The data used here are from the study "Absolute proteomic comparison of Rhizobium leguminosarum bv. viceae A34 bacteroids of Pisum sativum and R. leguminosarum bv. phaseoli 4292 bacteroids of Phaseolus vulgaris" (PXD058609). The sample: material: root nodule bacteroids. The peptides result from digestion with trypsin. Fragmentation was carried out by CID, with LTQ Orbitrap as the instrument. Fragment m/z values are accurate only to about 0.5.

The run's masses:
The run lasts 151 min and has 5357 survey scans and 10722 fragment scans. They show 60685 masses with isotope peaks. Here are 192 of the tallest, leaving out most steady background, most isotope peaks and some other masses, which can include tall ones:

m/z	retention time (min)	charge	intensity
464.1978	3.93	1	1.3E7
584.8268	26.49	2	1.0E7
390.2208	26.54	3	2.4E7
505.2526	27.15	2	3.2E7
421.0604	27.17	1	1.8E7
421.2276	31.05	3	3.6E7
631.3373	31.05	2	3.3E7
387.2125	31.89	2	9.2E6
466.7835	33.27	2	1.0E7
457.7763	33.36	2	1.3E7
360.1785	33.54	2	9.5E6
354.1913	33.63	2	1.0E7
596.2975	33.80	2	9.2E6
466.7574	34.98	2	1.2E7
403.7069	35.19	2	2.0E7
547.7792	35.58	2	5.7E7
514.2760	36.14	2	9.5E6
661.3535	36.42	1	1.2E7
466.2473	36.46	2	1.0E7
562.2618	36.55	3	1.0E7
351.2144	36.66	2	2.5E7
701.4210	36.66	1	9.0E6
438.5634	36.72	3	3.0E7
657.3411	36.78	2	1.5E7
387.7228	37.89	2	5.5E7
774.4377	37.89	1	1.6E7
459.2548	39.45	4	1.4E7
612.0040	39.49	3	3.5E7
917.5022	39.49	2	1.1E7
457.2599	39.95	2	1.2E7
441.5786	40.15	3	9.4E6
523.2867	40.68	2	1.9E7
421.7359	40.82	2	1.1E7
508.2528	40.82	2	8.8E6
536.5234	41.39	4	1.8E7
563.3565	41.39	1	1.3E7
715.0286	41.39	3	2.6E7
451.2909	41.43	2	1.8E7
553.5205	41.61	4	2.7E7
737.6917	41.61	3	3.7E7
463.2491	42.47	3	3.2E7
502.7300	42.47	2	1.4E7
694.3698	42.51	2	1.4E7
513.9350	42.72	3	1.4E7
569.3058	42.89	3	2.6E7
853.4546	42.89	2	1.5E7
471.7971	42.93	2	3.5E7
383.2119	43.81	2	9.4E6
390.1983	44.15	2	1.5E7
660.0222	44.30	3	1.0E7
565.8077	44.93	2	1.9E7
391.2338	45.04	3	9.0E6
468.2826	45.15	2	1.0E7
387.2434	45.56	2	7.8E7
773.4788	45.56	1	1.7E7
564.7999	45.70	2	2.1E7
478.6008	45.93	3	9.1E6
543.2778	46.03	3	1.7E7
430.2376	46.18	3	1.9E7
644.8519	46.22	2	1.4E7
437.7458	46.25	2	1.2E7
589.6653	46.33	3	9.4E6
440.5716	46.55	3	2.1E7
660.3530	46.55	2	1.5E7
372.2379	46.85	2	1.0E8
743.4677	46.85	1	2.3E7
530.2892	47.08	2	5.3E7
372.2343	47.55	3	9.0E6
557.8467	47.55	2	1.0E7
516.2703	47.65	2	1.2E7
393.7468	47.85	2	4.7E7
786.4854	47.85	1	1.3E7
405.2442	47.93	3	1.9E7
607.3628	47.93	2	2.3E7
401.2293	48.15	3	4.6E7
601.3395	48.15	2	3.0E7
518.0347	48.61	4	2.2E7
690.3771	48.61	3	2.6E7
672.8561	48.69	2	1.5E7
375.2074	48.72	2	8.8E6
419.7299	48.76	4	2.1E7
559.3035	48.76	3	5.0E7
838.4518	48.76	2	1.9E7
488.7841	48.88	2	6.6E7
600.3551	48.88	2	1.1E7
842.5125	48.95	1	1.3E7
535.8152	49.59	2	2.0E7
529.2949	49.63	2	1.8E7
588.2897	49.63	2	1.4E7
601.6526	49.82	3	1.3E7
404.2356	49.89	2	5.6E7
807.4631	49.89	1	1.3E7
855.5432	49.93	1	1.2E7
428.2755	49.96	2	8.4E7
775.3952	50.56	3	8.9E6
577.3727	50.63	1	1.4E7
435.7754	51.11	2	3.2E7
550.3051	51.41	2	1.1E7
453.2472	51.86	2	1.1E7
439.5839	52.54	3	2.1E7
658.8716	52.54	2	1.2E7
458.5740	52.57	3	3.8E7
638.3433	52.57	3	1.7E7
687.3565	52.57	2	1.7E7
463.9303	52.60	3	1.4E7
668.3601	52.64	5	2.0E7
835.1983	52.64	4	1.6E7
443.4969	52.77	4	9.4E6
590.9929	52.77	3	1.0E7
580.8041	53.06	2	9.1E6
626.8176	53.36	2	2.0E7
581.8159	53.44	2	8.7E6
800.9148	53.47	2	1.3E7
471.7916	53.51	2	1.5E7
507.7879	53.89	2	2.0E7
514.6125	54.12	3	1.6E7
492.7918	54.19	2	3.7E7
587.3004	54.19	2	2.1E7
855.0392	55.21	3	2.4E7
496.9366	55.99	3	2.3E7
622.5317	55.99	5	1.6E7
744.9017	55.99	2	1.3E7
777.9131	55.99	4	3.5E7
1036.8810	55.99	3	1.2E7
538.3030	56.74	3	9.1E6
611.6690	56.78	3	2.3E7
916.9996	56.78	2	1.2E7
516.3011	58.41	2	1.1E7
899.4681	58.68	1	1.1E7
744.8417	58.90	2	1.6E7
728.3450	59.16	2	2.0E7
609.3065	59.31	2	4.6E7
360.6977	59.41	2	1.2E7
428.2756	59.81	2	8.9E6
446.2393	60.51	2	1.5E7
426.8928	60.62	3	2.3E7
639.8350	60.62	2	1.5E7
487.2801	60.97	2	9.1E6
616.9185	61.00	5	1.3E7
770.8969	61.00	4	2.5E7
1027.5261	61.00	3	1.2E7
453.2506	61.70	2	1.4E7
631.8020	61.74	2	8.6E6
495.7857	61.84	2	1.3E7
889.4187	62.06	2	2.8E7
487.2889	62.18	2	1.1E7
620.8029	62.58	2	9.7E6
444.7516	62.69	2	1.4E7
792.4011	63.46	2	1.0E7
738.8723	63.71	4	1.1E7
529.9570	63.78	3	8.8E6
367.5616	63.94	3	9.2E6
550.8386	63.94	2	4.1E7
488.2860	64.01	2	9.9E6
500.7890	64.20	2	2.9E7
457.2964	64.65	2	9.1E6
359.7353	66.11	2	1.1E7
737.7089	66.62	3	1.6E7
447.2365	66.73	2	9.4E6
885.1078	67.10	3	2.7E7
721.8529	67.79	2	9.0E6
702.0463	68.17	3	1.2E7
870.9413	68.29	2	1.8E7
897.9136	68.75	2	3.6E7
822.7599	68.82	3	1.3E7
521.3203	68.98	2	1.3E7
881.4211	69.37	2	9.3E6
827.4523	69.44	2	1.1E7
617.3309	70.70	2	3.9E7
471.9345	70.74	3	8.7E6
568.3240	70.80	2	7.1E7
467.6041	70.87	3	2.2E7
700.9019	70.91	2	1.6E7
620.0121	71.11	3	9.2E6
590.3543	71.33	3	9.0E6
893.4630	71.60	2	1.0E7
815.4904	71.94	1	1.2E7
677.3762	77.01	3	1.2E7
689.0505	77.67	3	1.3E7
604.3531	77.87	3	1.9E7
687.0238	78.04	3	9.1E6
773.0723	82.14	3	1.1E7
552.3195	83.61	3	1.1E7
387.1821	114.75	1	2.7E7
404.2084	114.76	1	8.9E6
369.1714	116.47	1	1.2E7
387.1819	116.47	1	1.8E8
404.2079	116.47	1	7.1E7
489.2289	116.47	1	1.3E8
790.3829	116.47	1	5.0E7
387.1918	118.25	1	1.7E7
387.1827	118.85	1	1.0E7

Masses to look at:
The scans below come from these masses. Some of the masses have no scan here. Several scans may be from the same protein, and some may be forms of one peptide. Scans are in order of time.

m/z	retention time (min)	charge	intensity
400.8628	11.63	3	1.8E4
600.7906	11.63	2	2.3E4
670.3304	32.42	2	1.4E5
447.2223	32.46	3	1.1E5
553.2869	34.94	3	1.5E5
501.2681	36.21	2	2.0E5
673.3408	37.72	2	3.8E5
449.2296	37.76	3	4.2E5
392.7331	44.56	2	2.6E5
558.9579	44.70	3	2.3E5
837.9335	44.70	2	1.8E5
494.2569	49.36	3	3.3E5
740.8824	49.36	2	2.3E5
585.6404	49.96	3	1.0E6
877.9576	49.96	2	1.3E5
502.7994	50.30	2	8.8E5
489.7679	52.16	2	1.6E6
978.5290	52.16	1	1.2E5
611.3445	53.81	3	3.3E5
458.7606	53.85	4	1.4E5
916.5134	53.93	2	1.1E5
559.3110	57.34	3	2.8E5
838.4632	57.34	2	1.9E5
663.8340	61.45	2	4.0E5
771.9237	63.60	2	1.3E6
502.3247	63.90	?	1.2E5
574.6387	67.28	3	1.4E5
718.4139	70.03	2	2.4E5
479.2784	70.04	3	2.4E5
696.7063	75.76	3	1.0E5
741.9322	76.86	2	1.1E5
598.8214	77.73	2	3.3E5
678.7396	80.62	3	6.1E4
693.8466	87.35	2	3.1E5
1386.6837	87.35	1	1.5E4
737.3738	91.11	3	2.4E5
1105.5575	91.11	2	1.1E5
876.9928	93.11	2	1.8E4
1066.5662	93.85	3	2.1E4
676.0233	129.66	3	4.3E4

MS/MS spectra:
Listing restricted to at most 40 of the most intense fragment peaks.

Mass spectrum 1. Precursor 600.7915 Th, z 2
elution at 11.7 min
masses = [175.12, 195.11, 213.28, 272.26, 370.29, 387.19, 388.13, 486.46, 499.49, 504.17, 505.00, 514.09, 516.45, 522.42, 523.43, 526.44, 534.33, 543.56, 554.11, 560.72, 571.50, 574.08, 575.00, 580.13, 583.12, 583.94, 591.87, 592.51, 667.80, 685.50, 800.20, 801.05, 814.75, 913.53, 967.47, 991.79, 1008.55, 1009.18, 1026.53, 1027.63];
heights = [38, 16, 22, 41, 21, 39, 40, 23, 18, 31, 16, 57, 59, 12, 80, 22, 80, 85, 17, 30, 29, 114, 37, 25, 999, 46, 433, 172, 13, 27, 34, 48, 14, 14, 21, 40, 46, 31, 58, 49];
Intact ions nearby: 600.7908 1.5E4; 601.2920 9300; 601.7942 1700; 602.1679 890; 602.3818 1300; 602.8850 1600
Interpretation: DRDEQRPER
Certainty: very strong, 98%
Could also be: n/a
From: 30S ribosomal protein S1 (GGE66_006324, A0A7X0DYF1)
Assigned peaks: y_1+ at 175.12; y_5+ at 685.50; y_8++ at 543.56; b_2+ at 272.26; b_3+ at 387.19; b_8+ at 1026.53; b_3-NH3+ at 370.29; b_8-H2O+ at 1008.55; p-H2O++ at 591.87

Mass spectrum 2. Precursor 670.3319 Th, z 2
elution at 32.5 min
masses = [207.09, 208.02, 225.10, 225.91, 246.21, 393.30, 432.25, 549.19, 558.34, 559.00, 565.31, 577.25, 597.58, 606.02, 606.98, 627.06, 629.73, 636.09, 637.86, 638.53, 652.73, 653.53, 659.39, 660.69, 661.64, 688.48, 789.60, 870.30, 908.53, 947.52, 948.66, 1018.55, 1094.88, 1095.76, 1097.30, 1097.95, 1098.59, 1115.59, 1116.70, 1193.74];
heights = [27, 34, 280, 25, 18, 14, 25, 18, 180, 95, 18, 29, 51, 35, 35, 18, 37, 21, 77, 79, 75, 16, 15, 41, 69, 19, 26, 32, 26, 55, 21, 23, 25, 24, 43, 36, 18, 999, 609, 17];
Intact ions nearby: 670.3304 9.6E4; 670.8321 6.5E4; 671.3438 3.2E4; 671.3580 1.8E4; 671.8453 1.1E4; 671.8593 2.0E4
Interpretation: SHPAGTEVEGEVK
Certainty: very strong, 99%
Could also be: n/a
From: 30S ribosomal protein S1 (GGE66_006324, A0A7X0DYF1)
Assigned peaks: y_2+ at 246.21; y_7+ at 789.60; y_10+ at 1018.55; y_11+ at 1115.59; y_11++ at 558.34; b_2+ at 225.10; b_4+ at 393.30; b_9+ at 908.53; b_12+ at 1193.74; b_2-H2O+ at 207.09; p-H2O++ at 661.64; y_11+ 13C at 1116.70

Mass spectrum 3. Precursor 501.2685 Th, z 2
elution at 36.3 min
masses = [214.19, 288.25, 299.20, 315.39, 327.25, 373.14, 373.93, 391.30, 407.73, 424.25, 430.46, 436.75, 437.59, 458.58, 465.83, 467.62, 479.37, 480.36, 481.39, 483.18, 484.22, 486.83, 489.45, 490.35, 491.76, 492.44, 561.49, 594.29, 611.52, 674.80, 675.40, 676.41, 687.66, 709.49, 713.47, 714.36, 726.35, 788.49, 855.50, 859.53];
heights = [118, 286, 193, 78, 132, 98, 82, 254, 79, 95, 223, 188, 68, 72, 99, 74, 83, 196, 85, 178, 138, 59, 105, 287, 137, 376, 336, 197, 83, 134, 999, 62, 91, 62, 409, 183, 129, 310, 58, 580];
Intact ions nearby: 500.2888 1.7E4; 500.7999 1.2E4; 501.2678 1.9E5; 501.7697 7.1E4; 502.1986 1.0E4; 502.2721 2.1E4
Interpretation: AAAINAVDEK
Certainty: very strong, 99%
Could also be: n/a
From: Nucleoside 2-deoxyribosyltransferase (A4U53_16545, A0A179BW77)
Assigned peaks: y_3+ at 391.30; y_4+ at 490.35; y_5+ at 561.49; y_6+ at 675.40; y_7+ at 788.49; y_8+ at 859.53; y_8++ at 430.46; y_9++ at 465.83; b_3+ at 214.19; b_4+ at 327.25; b_7+ at 611.52; b_8+ at 726.35; b_9+ at 855.50; b_5-NH3+ at 424.25; b_7-NH3+ at 594.29; b_8-NH3+ at 709.49; a_4+ at 299.20; p-H2O++ at 492.44; y_6+ 13C at 676.41

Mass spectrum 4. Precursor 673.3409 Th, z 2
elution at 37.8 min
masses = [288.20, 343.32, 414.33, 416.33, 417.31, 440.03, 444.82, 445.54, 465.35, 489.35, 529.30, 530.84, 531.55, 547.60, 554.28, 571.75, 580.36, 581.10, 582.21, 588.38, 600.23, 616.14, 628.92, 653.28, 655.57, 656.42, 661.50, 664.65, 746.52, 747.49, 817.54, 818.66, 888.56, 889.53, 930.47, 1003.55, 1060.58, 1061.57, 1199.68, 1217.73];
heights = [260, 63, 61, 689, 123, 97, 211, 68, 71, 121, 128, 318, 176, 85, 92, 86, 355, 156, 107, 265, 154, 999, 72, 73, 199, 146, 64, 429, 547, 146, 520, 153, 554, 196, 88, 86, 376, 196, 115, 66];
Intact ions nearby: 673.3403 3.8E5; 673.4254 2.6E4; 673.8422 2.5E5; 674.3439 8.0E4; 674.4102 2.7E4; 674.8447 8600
Interpretation: DAVGDAAASGDLRK
Certainty: very strong, 99%
Could also be: n/a
From: 30S ribosomal protein S1 (GGE66_006324, A0A7X0DYF1)
Assigned peaks: y_3+ at 416.33; y_5+ at 588.38; y_7+ at 746.52; y_8+ at 817.54; y_9+ at 888.56; y_9++ at 444.82; y_10+ at 1003.55; y_11+ at 1060.58; y_11++ at 530.84; y_12++ at 580.36; y_13++ at 616.14; b_4+ at 343.32; b_6+ at 529.30; b_7+ at 600.23; b_11+ at 930.47; b_13+ at 1199.68; b_8-H2O+ at 653.28; p-H2O++ at 664.65; y_3+ 13C at 417.31; y_7+ 13C at 747.49; y_8+ 13C at 818.66; y_9+ 13C at 889.53; y_11+ 13C at 1061.57

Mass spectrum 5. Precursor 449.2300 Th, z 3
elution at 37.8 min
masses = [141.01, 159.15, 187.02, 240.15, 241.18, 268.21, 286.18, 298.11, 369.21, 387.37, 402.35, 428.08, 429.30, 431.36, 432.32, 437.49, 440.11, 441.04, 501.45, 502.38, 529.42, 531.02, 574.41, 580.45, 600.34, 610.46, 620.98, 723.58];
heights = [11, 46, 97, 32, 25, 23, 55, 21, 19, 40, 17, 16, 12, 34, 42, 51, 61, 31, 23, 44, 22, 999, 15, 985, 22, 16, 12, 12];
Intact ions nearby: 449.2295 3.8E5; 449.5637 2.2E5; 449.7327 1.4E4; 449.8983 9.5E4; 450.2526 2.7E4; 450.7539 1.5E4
Same neutral mass as scan 4, at another charge and at about the same time. The peaks in common include scan 4's b_6+, y_11++ and y_12++.
Interpretation: DAVGDAAASGDLRK
Certainty: strong, 90%
Could also be: n/a
From: 30S ribosomal protein S1 (GGE66_006324, A0A7X0DYF1)
Assigned peaks: y_10++ at 502.38; y_11++ at 531.02; y_12++ at 580.45; y_12+++ at 387.37; b_2+ at 187.02; b_6+ at 529.42; b_3-H2O+ at 268.21; b_5-H2O+ at 440.11; a_2+ at 159.15

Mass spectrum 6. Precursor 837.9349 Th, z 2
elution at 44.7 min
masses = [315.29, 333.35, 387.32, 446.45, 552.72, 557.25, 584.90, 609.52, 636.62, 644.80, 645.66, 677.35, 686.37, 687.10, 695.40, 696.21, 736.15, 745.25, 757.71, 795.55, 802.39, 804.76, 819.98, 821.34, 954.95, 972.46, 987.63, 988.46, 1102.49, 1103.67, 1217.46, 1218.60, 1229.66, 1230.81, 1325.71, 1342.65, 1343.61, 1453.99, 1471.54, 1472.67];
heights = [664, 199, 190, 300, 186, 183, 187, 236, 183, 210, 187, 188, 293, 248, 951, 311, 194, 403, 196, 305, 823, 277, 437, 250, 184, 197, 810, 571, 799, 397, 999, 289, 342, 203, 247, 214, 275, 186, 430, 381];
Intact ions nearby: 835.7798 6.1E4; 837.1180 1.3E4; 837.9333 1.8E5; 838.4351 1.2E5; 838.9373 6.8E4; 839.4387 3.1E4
Interpretation: VSVTADDGKVQEIEGK
Certainty: very strong, 99%
Could also be: n/a
From: Dihydrolipoyl dehydrogenase (DLJ82_2670, A0A2Z4YFZ9)
Assigned peaks: y_3+ at 333.35; y_4+ at 446.45; y_7+ at 802.39; y_9+ at 987.63; y_10+ at 1102.49; y_11+ at 1217.46; y_11++ at 609.52; y_12++ at 644.80; y_13++ at 695.40; b_4+ at 387.32; b_8+ at 745.25; b_10+ at 972.46; b_12+ at 1229.66; b_13+ at 1342.65; b_14+ at 1471.54; y_5-H2O+ at 557.25; b_13-NH3+ at 1325.71; y_6-NH3+ or y_13-H2O++ at 686.37; y_9+ 13C at 988.46; y_10+ 13C at 1103.67; y_11+ 13C at 1218.60; b_12+ 13C at 1230.81; b_14+ 13C at 1472.67

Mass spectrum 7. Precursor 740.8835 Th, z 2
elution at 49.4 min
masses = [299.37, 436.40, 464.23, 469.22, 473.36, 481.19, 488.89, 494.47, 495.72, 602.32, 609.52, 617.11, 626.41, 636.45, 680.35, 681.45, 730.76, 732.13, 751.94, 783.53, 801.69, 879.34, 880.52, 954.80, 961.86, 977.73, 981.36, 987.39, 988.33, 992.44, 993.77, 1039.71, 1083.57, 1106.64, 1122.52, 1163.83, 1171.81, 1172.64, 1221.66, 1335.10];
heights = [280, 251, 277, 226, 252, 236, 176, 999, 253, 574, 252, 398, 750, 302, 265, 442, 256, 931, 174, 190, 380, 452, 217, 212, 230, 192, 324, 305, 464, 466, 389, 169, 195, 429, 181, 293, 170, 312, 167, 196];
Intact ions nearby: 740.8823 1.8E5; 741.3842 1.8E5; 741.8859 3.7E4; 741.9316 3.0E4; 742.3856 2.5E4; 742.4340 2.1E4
Interpretation: TEEELKAADIAYK
Certainty: very strong, 99%
Could also be: n/a
From: Dihydrolipoyl dehydrogenase (DLJ82_2670, A0A2Z4YFZ9)
Assigned peaks: y_4+ at 494.47; y_5+ at 609.52; y_6+ at 680.35; y_8+ at 879.34; y_9+ at 992.44; b_5+ at 602.32; b_7+ at 801.69; b_9+ at 987.39; b_11+ at 1171.81; b_7-H2O+ at 783.53; b_10-NH3+ at 1083.57; p-H2O++ at 732.13; y_8+ 13C at 880.52

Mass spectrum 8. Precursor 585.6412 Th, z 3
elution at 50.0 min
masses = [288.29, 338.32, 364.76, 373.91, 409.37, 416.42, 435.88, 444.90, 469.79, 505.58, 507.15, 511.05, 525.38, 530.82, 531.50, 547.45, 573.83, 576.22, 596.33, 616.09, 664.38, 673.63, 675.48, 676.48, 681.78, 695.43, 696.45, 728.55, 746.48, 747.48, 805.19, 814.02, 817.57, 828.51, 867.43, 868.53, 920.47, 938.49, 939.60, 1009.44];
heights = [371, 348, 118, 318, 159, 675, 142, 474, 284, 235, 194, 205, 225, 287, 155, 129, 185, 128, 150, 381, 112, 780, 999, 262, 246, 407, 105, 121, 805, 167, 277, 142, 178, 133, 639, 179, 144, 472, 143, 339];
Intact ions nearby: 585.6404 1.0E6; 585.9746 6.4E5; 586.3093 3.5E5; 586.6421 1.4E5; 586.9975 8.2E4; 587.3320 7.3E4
Relative to scan 5, the neutral mass is about 409.23 Da heavier. Shared peaks include scan 5's y_11++. Moved by the same mass: scan 5's b_2+ to 596.33 (b_6+ here), b_6+ to 938.49 (b_10+ here).
Interpretation: [-17.0265]-QLGKDAVGDAAASGDLRK
Certainty: very strong, 99%
Could also be: n/a
From: 30S ribosomal protein S1 (GGE66_006324, A0A7X0DYF1)
Assigned peaks: y_3+ at 416.42; y_6+ at 675.48; y_6++ at 338.32; y_7+ at 746.48; y_7++ at 373.91; y_8+ at 817.57; y_8++ at 409.37; y_9++ at 444.90; y_11++ at 530.82; y_13++ at 616.09; y_14++ at 673.63; y_16+++ at 511.05; b_5+ at 525.38; b_6+ at 596.33; b_7+ at 695.43; b_9+ at 867.43; b_10+ at 938.49; b_10++ at 469.79; b_11+ at 1009.44; b_11++ at 505.58; b_17++ at 805.19; y_9-H2O++ at 435.88; y_14-H2O++ at 664.38; b_10-H2O+ at 920.47; y_15-H2O++ or y_7-H2O+ at 728.55; y_6+ 13C at 676.48; b_7+ 13C at 696.45; y_7+ 13C at 747.48; b_9+ 13C at 868.53; b_10+ 13C at 939.60

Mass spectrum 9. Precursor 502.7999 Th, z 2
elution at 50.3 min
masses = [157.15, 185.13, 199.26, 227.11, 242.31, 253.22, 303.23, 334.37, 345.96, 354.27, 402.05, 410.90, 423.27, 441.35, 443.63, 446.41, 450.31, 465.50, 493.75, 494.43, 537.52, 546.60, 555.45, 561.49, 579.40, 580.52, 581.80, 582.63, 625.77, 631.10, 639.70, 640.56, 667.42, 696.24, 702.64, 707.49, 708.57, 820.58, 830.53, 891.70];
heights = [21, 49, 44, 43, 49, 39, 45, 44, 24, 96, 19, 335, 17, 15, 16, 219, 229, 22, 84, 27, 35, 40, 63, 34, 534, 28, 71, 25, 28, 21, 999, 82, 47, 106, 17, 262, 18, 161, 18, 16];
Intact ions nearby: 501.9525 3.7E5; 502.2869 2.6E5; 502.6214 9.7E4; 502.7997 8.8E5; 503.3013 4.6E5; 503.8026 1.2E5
Interpretation: IALKEFGAR
Certainty: very strong, 99%
Could also be: n/a
From: 30S ribosomal protein S1 (GGE66_006324, A0A7X0DYF1)
Assigned peaks: y_3+ at 303.23; y_4+ at 450.31; y_5+ at 579.40; y_6+ at 707.49; y_6++ at 354.27; y_7+ at 820.58; y_7++ at 410.90; y_8++ at 446.41; b_2+ at 185.13; b_5+ at 555.45; b_8+ at 830.53; y_5-H2O+ at 561.49; b_5-H2O+ at 537.52; p-H2O++ at 493.75; y_5+ 13C at 580.52; y_6+ 13C at 708.57

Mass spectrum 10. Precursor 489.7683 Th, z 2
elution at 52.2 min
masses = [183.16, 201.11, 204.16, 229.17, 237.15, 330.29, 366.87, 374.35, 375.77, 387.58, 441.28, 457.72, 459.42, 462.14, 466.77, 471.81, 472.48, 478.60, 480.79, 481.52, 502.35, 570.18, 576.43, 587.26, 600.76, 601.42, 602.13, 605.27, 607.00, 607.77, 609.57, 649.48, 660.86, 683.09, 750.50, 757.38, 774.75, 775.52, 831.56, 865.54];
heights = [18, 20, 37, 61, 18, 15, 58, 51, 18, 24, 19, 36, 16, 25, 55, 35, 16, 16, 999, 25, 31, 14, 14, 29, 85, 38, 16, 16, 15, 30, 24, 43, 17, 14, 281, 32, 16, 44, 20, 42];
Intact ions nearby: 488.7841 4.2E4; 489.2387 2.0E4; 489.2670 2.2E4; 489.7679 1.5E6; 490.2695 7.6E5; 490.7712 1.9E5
Interpretation: IDTFQGIGK
Certainty: very strong, 99%
Could also be: n/a
From: Dihydrolipoyl dehydrogenase (DLJ82_2670, A0A2Z4YFZ9)
Assigned peaks: y_2+ at 204.16; y_4+ at 374.35; y_5+ at 502.35; y_6+ at 649.48; y_7+ at 750.50; y_8+ at 865.54; b_2+ at 229.17; b_7+ at 775.52; b_7-H2O+ at 757.38; a_2+ at 201.11; p-H2O++ at 480.79

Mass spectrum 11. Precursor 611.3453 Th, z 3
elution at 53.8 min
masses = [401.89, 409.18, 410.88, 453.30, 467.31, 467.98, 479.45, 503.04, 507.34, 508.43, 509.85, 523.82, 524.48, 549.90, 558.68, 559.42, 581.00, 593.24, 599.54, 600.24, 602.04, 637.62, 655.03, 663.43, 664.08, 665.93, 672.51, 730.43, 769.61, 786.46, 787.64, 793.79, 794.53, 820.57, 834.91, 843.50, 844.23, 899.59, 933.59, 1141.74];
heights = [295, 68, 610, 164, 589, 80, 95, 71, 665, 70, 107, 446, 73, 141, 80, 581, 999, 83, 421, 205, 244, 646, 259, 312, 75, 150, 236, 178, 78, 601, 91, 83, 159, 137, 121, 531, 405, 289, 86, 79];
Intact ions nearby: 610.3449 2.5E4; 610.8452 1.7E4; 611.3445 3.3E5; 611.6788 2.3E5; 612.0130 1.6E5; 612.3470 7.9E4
Interpretation: RVNHPSEILNIGQQVK
Certainty: very strong, 99%
Could also be: n/a
From: 30S ribosomal protein S1 (GGE66_006324, A0A7X0DYF1)
Assigned peaks: y_5+ at 559.42; y_6+ at 672.51; y_7+ at 786.46; y_8+ at 899.59; y_10+ at 1141.74; y_12++ at 663.43; b_4+ at 507.34; b_7+ at 820.57; b_7++ at 410.88; b_8+ at 933.59; b_8++ at 467.31; b_9++ at 523.82; b_10++ at 581.00; b_11++ at 637.62; b_12++ at 665.93; b_15++ at 843.50; y_7-NH3+ at 769.61; b_4+ 13C at 508.43; y_7+ 13C at 787.64

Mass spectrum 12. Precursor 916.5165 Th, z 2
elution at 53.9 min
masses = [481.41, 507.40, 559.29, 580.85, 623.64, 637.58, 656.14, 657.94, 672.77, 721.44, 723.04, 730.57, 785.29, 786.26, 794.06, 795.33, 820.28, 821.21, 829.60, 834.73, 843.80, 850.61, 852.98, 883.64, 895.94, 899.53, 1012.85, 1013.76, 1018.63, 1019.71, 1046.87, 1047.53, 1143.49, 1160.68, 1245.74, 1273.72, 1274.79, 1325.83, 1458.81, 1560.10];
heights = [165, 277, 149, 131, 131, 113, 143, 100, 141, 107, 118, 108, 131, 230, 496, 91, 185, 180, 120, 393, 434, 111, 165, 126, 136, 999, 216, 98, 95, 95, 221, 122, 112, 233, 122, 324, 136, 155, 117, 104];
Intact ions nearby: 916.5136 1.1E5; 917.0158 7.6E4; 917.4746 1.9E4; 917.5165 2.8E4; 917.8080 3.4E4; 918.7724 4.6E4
The same neutral mass as scan 11, in a different charge state and at about the same time. Recurring here: that scan's b_4+, b_7+, b_10++, b_11++, b_15++, y_5+, y_7+ and y_8+.
Interpretation: RVNHPSEILNIGQQVK
Certainty: very strong, 99%
Could also be: n/a
From: 30S ribosomal protein S1 (GGE66_006324, A0A7X0DYF1)
Assigned peaks: y_5+ at 559.29; y_7+ at 786.26; y_8+ at 899.53; y_9+ at 1012.85; y_12+ at 1325.83; b_4+ at 507.40; b_7+ at 820.28; b_9+ at 1046.87; b_10+ at 1160.68; b_10++ at 580.85; b_11+ at 1273.72; b_11++ at 637.58; b_13+ at 1458.81; b_14++ at 794.06; b_15++ at 843.80; b_15-H2O++ at 834.73; a_9+ at 1018.63; a_11+ at 1245.74; y_9+ 13C at 1013.76; b_11+ 13C at 1274.79

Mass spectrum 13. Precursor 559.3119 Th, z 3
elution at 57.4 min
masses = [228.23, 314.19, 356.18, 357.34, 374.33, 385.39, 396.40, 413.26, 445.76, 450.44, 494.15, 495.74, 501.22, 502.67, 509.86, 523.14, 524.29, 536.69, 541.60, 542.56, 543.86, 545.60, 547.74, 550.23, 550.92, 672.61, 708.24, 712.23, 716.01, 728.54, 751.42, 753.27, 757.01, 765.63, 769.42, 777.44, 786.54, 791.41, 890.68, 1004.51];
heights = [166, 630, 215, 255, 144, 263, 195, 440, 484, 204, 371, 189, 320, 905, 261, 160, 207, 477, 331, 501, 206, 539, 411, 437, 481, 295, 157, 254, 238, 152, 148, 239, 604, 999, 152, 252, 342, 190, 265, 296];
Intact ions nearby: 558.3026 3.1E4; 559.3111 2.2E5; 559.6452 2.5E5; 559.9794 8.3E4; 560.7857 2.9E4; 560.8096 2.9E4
Relative to scan 11, the neutral mass is about 156.10 Da lighter. The peaks in common include that scan's y_6+ and y_7+. Shifted by that mass, divided by the ion's charge: that scan's b_8+ to 777.44 (b_7+ here), b_9++ to 445.76 (b_8++ here), b_15++ to 765.63 (b_14++ here).
Interpretation: VNHPSEILNIGQQVK
Certainty: very strong, 99%
Could also be: n/a
From: 30S ribosomal protein S1 (GGE66_006324, A0A7X0DYF1)
Assigned peaks: y_3+ at 374.33; y_6+ at 672.61; y_7+ at 786.54; y_8++ at 450.44; b_7+ at 777.44; b_8+ at 890.68; b_8++ at 445.76; b_9+ at 1004.51; b_13++ at 716.01; b_14++ at 765.63; y_2-H2O+ at 228.23; y_3-NH3+ at 357.34; y_4+ or b_9++ at 502.67

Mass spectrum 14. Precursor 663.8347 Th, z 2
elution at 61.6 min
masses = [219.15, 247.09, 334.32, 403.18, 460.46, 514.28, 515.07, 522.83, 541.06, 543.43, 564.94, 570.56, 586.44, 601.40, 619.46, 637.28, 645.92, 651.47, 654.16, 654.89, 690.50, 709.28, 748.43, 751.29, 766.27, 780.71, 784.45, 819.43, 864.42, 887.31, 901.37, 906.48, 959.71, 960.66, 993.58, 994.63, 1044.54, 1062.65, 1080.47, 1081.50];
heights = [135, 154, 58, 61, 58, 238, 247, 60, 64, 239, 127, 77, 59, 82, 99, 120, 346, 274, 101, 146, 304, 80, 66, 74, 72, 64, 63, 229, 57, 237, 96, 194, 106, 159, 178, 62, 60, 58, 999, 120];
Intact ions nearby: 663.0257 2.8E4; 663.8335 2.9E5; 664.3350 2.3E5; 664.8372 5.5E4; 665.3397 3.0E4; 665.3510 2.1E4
Interpretation: FVSSSEFPLGEK
Certainty: very strong, 99%
Could also be: n/a
From: Serine hydroxymethyltransferase (PHAVU_006G168300g, V7BSE7, Phaseolus vulgaris)
Assigned peaks: y_5+ at 543.43; y_6+ at 690.50; y_7+ at 819.43; y_8+ at 906.48; y_9+ at 993.58; y_10+ at 1080.47; y_10++ at 541.06; b_2+ at 247.09; b_3+ at 334.32; b_6+ at 637.28; b_7+ at 784.45; y_10-H2O+ at 1062.65; b_4-H2O+ at 403.18; b_6-H2O+ at 619.46; b_7-H2O+ at 766.27; b_8-NH3+ at 864.42; a_2+ at 219.15; p-H2O++ at 654.89; y_10+ 13C at 1081.50

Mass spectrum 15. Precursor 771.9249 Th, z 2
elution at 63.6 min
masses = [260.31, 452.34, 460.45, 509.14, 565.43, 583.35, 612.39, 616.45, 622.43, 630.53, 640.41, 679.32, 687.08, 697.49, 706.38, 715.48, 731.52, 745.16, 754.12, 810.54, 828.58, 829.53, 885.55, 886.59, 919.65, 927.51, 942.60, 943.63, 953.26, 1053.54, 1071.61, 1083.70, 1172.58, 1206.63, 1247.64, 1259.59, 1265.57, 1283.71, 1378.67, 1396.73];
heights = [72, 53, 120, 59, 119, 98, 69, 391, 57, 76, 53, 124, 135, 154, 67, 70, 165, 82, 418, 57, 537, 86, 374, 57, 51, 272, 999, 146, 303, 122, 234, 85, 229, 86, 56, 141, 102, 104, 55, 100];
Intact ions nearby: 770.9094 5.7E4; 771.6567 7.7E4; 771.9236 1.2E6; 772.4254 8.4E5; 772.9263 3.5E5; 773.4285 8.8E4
Interpretation: none found

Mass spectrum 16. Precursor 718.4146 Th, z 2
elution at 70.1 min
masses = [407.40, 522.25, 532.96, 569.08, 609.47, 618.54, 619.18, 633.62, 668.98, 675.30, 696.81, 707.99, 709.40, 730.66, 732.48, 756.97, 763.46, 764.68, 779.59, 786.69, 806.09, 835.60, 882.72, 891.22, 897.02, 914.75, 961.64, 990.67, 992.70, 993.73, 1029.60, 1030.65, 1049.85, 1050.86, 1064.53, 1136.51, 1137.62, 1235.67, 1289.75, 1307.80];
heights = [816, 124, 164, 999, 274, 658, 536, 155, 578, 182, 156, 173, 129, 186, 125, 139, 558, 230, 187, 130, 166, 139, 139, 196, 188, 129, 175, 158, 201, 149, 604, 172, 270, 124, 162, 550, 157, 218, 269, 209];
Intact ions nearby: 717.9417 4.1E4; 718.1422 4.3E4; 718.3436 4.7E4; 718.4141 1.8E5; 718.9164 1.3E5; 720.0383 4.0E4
Interpretation: SLVSGTKLQDFLK
Certainty: very strong, 99%
Could also be: n/a
From: Serine hydroxymethyltransferase (PHAVU_006G168300g, V7BSE7, Phaseolus vulgaris)
Assigned peaks: y_3+ at 407.40; y_4+ at 522.25; y_6+ at 763.46; y_8+ at 992.70; y_9+ at 1049.85; y_10+ at 1136.51; y_10++ at 569.08; y_11+ at 1235.67; y_11++ at 618.54; b_8+ at 786.69; b_9+ at 914.75; b_10+ at 1029.60; b_12+ at 1289.75; p-H2O++ at 709.40; y_8+ 13C at 993.73; b_10+ 13C at 1030.65; y_9+ 13C at 1050.86; y_10+ 13C at 1137.62

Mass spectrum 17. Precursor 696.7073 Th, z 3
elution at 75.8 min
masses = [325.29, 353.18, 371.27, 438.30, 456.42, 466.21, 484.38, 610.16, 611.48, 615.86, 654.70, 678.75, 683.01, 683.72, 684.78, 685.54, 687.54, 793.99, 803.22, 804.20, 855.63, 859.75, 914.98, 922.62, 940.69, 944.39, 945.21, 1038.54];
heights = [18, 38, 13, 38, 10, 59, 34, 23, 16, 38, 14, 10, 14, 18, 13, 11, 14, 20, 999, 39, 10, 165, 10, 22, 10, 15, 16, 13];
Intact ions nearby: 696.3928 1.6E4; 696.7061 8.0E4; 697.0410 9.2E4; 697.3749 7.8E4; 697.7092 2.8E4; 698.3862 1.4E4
Interpretation: EAGLIPLSPGDLEIPHTNSK
Certainty: strong, 90%
Could also be: n/a
From: Nucleoside 2-deoxyribosyltransferase (A4U53_16545, A0A179BW77)
Assigned peaks: y_15++ at 803.22; y_16++ at 859.75; b_5+ at 484.38; b_4-H2O+ at 353.18; b_5-H2O+ at 466.21

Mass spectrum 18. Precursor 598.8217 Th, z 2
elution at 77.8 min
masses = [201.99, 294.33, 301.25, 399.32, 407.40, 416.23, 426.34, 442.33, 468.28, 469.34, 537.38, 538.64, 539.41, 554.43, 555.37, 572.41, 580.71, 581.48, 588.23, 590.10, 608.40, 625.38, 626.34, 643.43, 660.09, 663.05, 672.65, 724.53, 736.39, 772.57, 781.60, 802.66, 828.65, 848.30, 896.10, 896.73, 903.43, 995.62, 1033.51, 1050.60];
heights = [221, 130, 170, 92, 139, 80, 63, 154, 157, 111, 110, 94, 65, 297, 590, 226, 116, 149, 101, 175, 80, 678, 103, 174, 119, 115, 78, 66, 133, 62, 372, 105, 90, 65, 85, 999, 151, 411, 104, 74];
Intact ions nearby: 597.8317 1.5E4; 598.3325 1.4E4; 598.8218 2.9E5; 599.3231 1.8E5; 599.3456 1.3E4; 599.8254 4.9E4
Interpretation: SNVDGVAFLFK
Certainty: very strong, 99%
Could also be: n/a
From: Dihydrolipoyl dehydrogenase (DLJ82_2670, A0A2Z4YFZ9)
Assigned peaks: y_2+ at 294.33; y_3+ at 407.40; y_4+ at 554.43; y_5+ at 625.38; y_6+ at 724.53; y_7+ at 781.60; y_8+ at 896.73; y_9+ at 995.62; b_3+ at 301.25; b_4+ at 416.23; b_6+ at 572.41; b_7+ at 643.43; b_9+ at 903.43; b_10+ at 1050.60; y_4-NH3+ at 537.38; y_5-NH3+ at 608.40; b_4-NH3+ at 399.32; b_8-H2O+ at 772.57; b_10-NH3+ at 1033.51; y_10++ or b_6-NH3+ at 555.37; p-H2O++ at 590.10

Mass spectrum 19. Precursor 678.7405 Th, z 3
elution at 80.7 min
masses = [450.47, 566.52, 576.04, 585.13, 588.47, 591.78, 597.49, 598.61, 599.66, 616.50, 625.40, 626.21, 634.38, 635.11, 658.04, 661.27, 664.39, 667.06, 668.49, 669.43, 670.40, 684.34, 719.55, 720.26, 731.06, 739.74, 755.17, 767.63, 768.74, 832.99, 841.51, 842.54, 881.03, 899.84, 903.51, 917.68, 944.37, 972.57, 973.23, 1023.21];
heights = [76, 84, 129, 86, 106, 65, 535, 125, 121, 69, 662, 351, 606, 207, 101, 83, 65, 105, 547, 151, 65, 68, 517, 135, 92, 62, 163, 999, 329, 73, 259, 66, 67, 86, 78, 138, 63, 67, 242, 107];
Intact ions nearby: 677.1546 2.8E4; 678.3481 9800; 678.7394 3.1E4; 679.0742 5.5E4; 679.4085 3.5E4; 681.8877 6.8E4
Interpretation: VTIERLEPETVVAPLLVR
Certainty: strong, 90%
Could also be: n/a
From: Uncharacterized protein (GUK36_10795, A0A6P0DDE7)
Assigned peaks: y_5+ at 597.49; y_6+ at 668.49; y_7+ at 767.63; y_16++ at 917.68; b_7+ at 841.51; b_10++ at 585.13; b_11++ at 634.38; b_13++ at 719.55; b_16++ at 881.03; y_11-H2O++ at 588.47; b_10-H2O++ at 576.04; b_11-H2O++ at 625.40; y_5+ 13C at 598.61; y_6+ 13C at 669.43; y_7+ 13C at 768.74; b_7+ 13C at 842.54

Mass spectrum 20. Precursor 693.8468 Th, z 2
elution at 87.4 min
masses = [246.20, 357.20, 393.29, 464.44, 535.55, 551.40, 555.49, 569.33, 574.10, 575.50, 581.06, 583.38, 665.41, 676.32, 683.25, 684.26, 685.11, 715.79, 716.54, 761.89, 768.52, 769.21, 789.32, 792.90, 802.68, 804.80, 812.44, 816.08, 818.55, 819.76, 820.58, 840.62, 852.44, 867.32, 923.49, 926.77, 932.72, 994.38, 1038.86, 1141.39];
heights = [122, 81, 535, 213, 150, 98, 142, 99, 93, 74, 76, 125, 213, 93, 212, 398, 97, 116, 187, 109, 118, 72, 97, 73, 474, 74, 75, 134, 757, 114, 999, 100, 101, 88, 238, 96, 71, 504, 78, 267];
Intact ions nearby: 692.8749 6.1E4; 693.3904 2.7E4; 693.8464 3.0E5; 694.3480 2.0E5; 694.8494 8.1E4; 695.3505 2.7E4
Interpretation: [-17.0265]-QTLENPWAAFAR
Certainty: very strong, 99%
Could also be: n/a
From: 30S ribosomal protein S1 (GGE66_006324, A0A7X0DYF1)
Assigned peaks: y_2+ at 246.20; y_3+ at 393.29; y_4+ at 464.44; y_5+ at 535.55; y_7+ at 818.55; y_8+ at 932.72; b_5+ at 569.33; b_7+ at 852.44; b_8+ at 923.49; b_9+ at 994.38; b_5-H2O+ at 551.40

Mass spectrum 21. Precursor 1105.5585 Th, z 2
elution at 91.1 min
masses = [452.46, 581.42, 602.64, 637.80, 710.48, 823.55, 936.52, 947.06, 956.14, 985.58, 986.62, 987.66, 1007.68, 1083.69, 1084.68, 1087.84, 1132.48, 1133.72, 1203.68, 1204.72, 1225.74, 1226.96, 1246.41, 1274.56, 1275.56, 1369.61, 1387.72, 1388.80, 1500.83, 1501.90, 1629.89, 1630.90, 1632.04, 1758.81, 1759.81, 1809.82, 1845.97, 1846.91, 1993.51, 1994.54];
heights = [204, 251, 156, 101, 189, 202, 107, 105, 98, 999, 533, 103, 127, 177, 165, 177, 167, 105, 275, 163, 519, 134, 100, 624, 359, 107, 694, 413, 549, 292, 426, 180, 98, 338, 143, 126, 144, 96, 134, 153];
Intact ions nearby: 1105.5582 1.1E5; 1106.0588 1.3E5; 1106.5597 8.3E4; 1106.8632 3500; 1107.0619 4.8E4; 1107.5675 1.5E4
Interpretation: [+42.0106]-SVATPSREDFAALLEESFAK
Certainty: very strong, 99%
Could also be: n/a
From: 30S ribosomal protein S1 (GGE66_006324, A0A7X0DYF1)
Assigned peaks: y_4+ at 452.46; y_5+ at 581.42; y_6+ at 710.48; y_7+ at 823.55; y_8+ at 936.52; y_9+ at 1007.68; y_11+ at 1225.74; y_17++ at 956.14; b_9+ at 985.58; b_10+ at 1132.48; b_11+ at 1203.68; b_11++ at 602.64; b_12+ at 1274.56; b_12++ at 637.80; b_13+ at 1387.72; b_14+ at 1500.83; b_15+ at 1629.89; b_16+ at 1758.81; b_17+ at 1845.97; y_17-H2O++ at 947.06; b_9+ 13C at 986.62; b_11+ 13C at 1204.72; b_12+ 13C at 1275.56; b_13+ 13C at 1388.80; b_14+ 13C at 1501.90; b_15+ 13C at 1630.90; b_16+ 13C at 1759.81; b_17+ 13C at 1846.91

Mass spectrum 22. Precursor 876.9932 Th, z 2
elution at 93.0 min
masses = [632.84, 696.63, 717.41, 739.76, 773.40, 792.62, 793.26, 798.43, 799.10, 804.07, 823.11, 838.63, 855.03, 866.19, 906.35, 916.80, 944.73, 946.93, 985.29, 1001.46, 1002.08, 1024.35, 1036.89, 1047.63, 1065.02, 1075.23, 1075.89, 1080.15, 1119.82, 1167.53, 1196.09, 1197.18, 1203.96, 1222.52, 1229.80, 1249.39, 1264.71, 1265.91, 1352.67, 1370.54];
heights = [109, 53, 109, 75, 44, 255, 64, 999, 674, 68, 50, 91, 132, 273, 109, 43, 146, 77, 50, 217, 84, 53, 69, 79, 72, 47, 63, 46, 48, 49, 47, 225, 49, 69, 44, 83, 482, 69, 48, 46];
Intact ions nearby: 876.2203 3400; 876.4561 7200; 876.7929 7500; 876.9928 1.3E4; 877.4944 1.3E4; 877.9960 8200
Interpretation: FDILPMPSIISRPPAV
Certainty: strong, 90%
Could also be: n/a
From: YCII-related domain-containing protein (A4A59_01560, A0A154INP6)
Assigned peaks: y_7+ at 739.76; y_10+ at 1036.89; y_12+ at 1264.71; y_12++ at 632.84; b_6+ at 717.41

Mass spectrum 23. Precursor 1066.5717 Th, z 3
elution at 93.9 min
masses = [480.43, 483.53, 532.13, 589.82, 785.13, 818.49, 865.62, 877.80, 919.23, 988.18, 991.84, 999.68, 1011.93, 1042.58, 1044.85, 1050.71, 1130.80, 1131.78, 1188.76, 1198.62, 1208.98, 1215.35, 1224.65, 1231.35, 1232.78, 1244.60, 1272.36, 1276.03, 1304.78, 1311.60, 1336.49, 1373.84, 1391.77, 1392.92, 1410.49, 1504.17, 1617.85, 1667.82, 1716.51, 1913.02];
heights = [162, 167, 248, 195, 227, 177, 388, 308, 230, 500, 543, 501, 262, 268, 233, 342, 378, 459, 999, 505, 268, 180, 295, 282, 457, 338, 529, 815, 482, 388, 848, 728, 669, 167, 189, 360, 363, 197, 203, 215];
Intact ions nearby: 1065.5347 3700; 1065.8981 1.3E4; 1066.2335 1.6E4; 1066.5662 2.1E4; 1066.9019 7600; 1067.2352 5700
Interpretation: unknown

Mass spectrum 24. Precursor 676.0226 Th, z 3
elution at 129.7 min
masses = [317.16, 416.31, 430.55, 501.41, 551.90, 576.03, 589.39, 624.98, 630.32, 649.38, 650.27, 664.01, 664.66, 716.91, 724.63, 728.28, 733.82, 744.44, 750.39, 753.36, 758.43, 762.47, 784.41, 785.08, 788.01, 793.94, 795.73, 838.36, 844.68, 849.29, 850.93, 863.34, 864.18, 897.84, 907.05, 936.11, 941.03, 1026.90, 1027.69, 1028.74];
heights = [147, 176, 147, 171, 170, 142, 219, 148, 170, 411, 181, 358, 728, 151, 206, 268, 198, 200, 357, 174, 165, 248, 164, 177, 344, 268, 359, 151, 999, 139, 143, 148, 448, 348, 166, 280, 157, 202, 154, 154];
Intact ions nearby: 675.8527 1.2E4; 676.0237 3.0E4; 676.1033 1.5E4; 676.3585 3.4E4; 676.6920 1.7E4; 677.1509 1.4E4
Interpretation: no peptide assigned

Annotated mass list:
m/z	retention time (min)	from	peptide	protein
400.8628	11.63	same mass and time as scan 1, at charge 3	DRDEQRPER	30S ribosomal protein S1 (A0A7X0DYF1)
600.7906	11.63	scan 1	DRDEQRPER	30S ribosomal protein S1 (A0A7X0DYF1)
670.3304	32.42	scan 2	SHPAGTEVEGEVK	30S ribosomal protein S1 (A0A7X0DYF1)
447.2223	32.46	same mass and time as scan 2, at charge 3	SHPAGTEVEGEVK	30S ribosomal protein S1 (A0A7X0DYF1)
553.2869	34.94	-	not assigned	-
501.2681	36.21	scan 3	AAAINAVDEK	Nucleoside 2-deoxyribosyltransferase (A0A179BW77)
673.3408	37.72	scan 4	DAVGDAAASGDLRK	30S ribosomal protein S1 (A0A7X0DYF1)
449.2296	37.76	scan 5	DAVGDAAASGDLRK	30S ribosomal protein S1 (A0A7X0DYF1)
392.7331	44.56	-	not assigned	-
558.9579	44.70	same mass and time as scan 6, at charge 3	VSVTADDGKVQEIEGK	Dihydrolipoyl dehydrogenase (A0A2Z4YFZ9)
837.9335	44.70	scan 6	VSVTADDGKVQEIEGK	Dihydrolipoyl dehydrogenase (A0A2Z4YFZ9)
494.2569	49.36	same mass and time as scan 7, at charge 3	TEEELKAADIAYK	Dihydrolipoyl dehydrogenase (A0A2Z4YFZ9)
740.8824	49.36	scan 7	TEEELKAADIAYK	Dihydrolipoyl dehydrogenase (A0A2Z4YFZ9)
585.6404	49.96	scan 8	[-17.0265]-QLGKDAVGDAAASGDLRK	30S ribosomal protein S1 (A0A7X0DYF1)
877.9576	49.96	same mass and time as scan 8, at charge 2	[-17.0265]-QLGKDAVGDAAASGDLRK	30S ribosomal protein S1 (A0A7X0DYF1)
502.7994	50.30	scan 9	IALKEFGAR	30S ribosomal protein S1 (A0A7X0DYF1)
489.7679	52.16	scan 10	IDTFQGIGK	Dihydrolipoyl dehydrogenase (A0A2Z4YFZ9)
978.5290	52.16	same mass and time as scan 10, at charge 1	IDTFQGIGK	Dihydrolipoyl dehydrogenase (A0A2Z4YFZ9)
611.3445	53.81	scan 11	RVNHPSEILNIGQQVK	30S ribosomal protein S1 (A0A7X0DYF1)
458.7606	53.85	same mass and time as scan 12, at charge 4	RVNHPSEILNIGQQVK	30S ribosomal protein S1 (A0A7X0DYF1)
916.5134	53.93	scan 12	RVNHPSEILNIGQQVK	30S ribosomal protein S1 (A0A7X0DYF1)
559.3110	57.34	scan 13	VNHPSEILNIGQQVK	30S ribosomal protein S1 (A0A7X0DYF1)
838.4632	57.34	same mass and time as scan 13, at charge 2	VNHPSEILNIGQQVK	30S ribosomal protein S1 (A0A7X0DYF1)
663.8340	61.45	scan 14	FVSSSEFPLGEK	Serine hydroxymethyltransferase (V7BSE7)
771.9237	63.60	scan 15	not assigned	-
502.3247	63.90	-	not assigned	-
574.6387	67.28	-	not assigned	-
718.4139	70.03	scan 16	SLVSGTKLQDFLK	Serine hydroxymethyltransferase (V7BSE7)
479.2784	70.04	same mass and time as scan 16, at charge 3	SLVSGTKLQDFLK	Serine hydroxymethyltransferase (V7BSE7)
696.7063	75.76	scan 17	EAGLIPLSPGDLEIPHTNSK	Nucleoside 2-deoxyribosyltransferase (A0A179BW77)
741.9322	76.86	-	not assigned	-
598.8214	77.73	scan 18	SNVDGVAFLFK	Dihydrolipoyl dehydrogenase (A0A2Z4YFZ9)
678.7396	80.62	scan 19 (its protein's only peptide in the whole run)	VTIERLEPETVVAPLLVR	Uncharacterized protein (A0A6P0DDE7) (rests on one peptide)
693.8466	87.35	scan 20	[-17.0265]-QTLENPWAAFAR	30S ribosomal protein S1 (A0A7X0DYF1)
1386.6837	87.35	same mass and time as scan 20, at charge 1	[-17.0265]-QTLENPWAAFAR	30S ribosomal protein S1 (A0A7X0DYF1)
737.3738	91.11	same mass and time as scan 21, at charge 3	[+42.0106]-SVATPSREDFAALLEESFAK	30S ribosomal protein S1 (A0A7X0DYF1)
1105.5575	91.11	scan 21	[+42.0106]-SVATPSREDFAALLEESFAK	30S ribosomal protein S1 (A0A7X0DYF1)
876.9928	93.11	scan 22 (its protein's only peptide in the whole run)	FDILPMPSIISRPPAV	YCII-related domain-containing protein (A0A154INP6) (rests on one peptide)
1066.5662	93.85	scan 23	not assigned	-
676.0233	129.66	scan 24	not assigned	-

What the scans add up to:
- Scans 1, 2, 4, 5, 8, 9, 11, 12, 13, 20 and 21: 9 peptides of 30S ribosomal protein S1 (GGE66_006324, A0A7X0DYF1). These scans cover residues 2-21, 54-62, 233-248, 354-378, 441-458 and 496-504 of its 567 residues.
- Scans 3 and 17: 2 peptides of Nucleoside 2-deoxyribosyltransferase (A4U53_16545, A0A179BW77). These scans cover residues 30-49 and 53-62 of its 189 residues.
- Scans 6, 7, 10 and 18: 4 peptides of Dihydrolipoyl dehydrogenase (DLJ82_2670, A0A2Z4YFZ9). These scans cover residues 93-103, 107-115, 122-137 and 365-377 of its 468 residues.
- Scans 14 and 16: 2 peptides of Serine hydroxymethyltransferase (PHAVU_006G168300g, V7BSE7, Phaseolus vulgaris). These scans cover residues 482-506 of its 526 residues.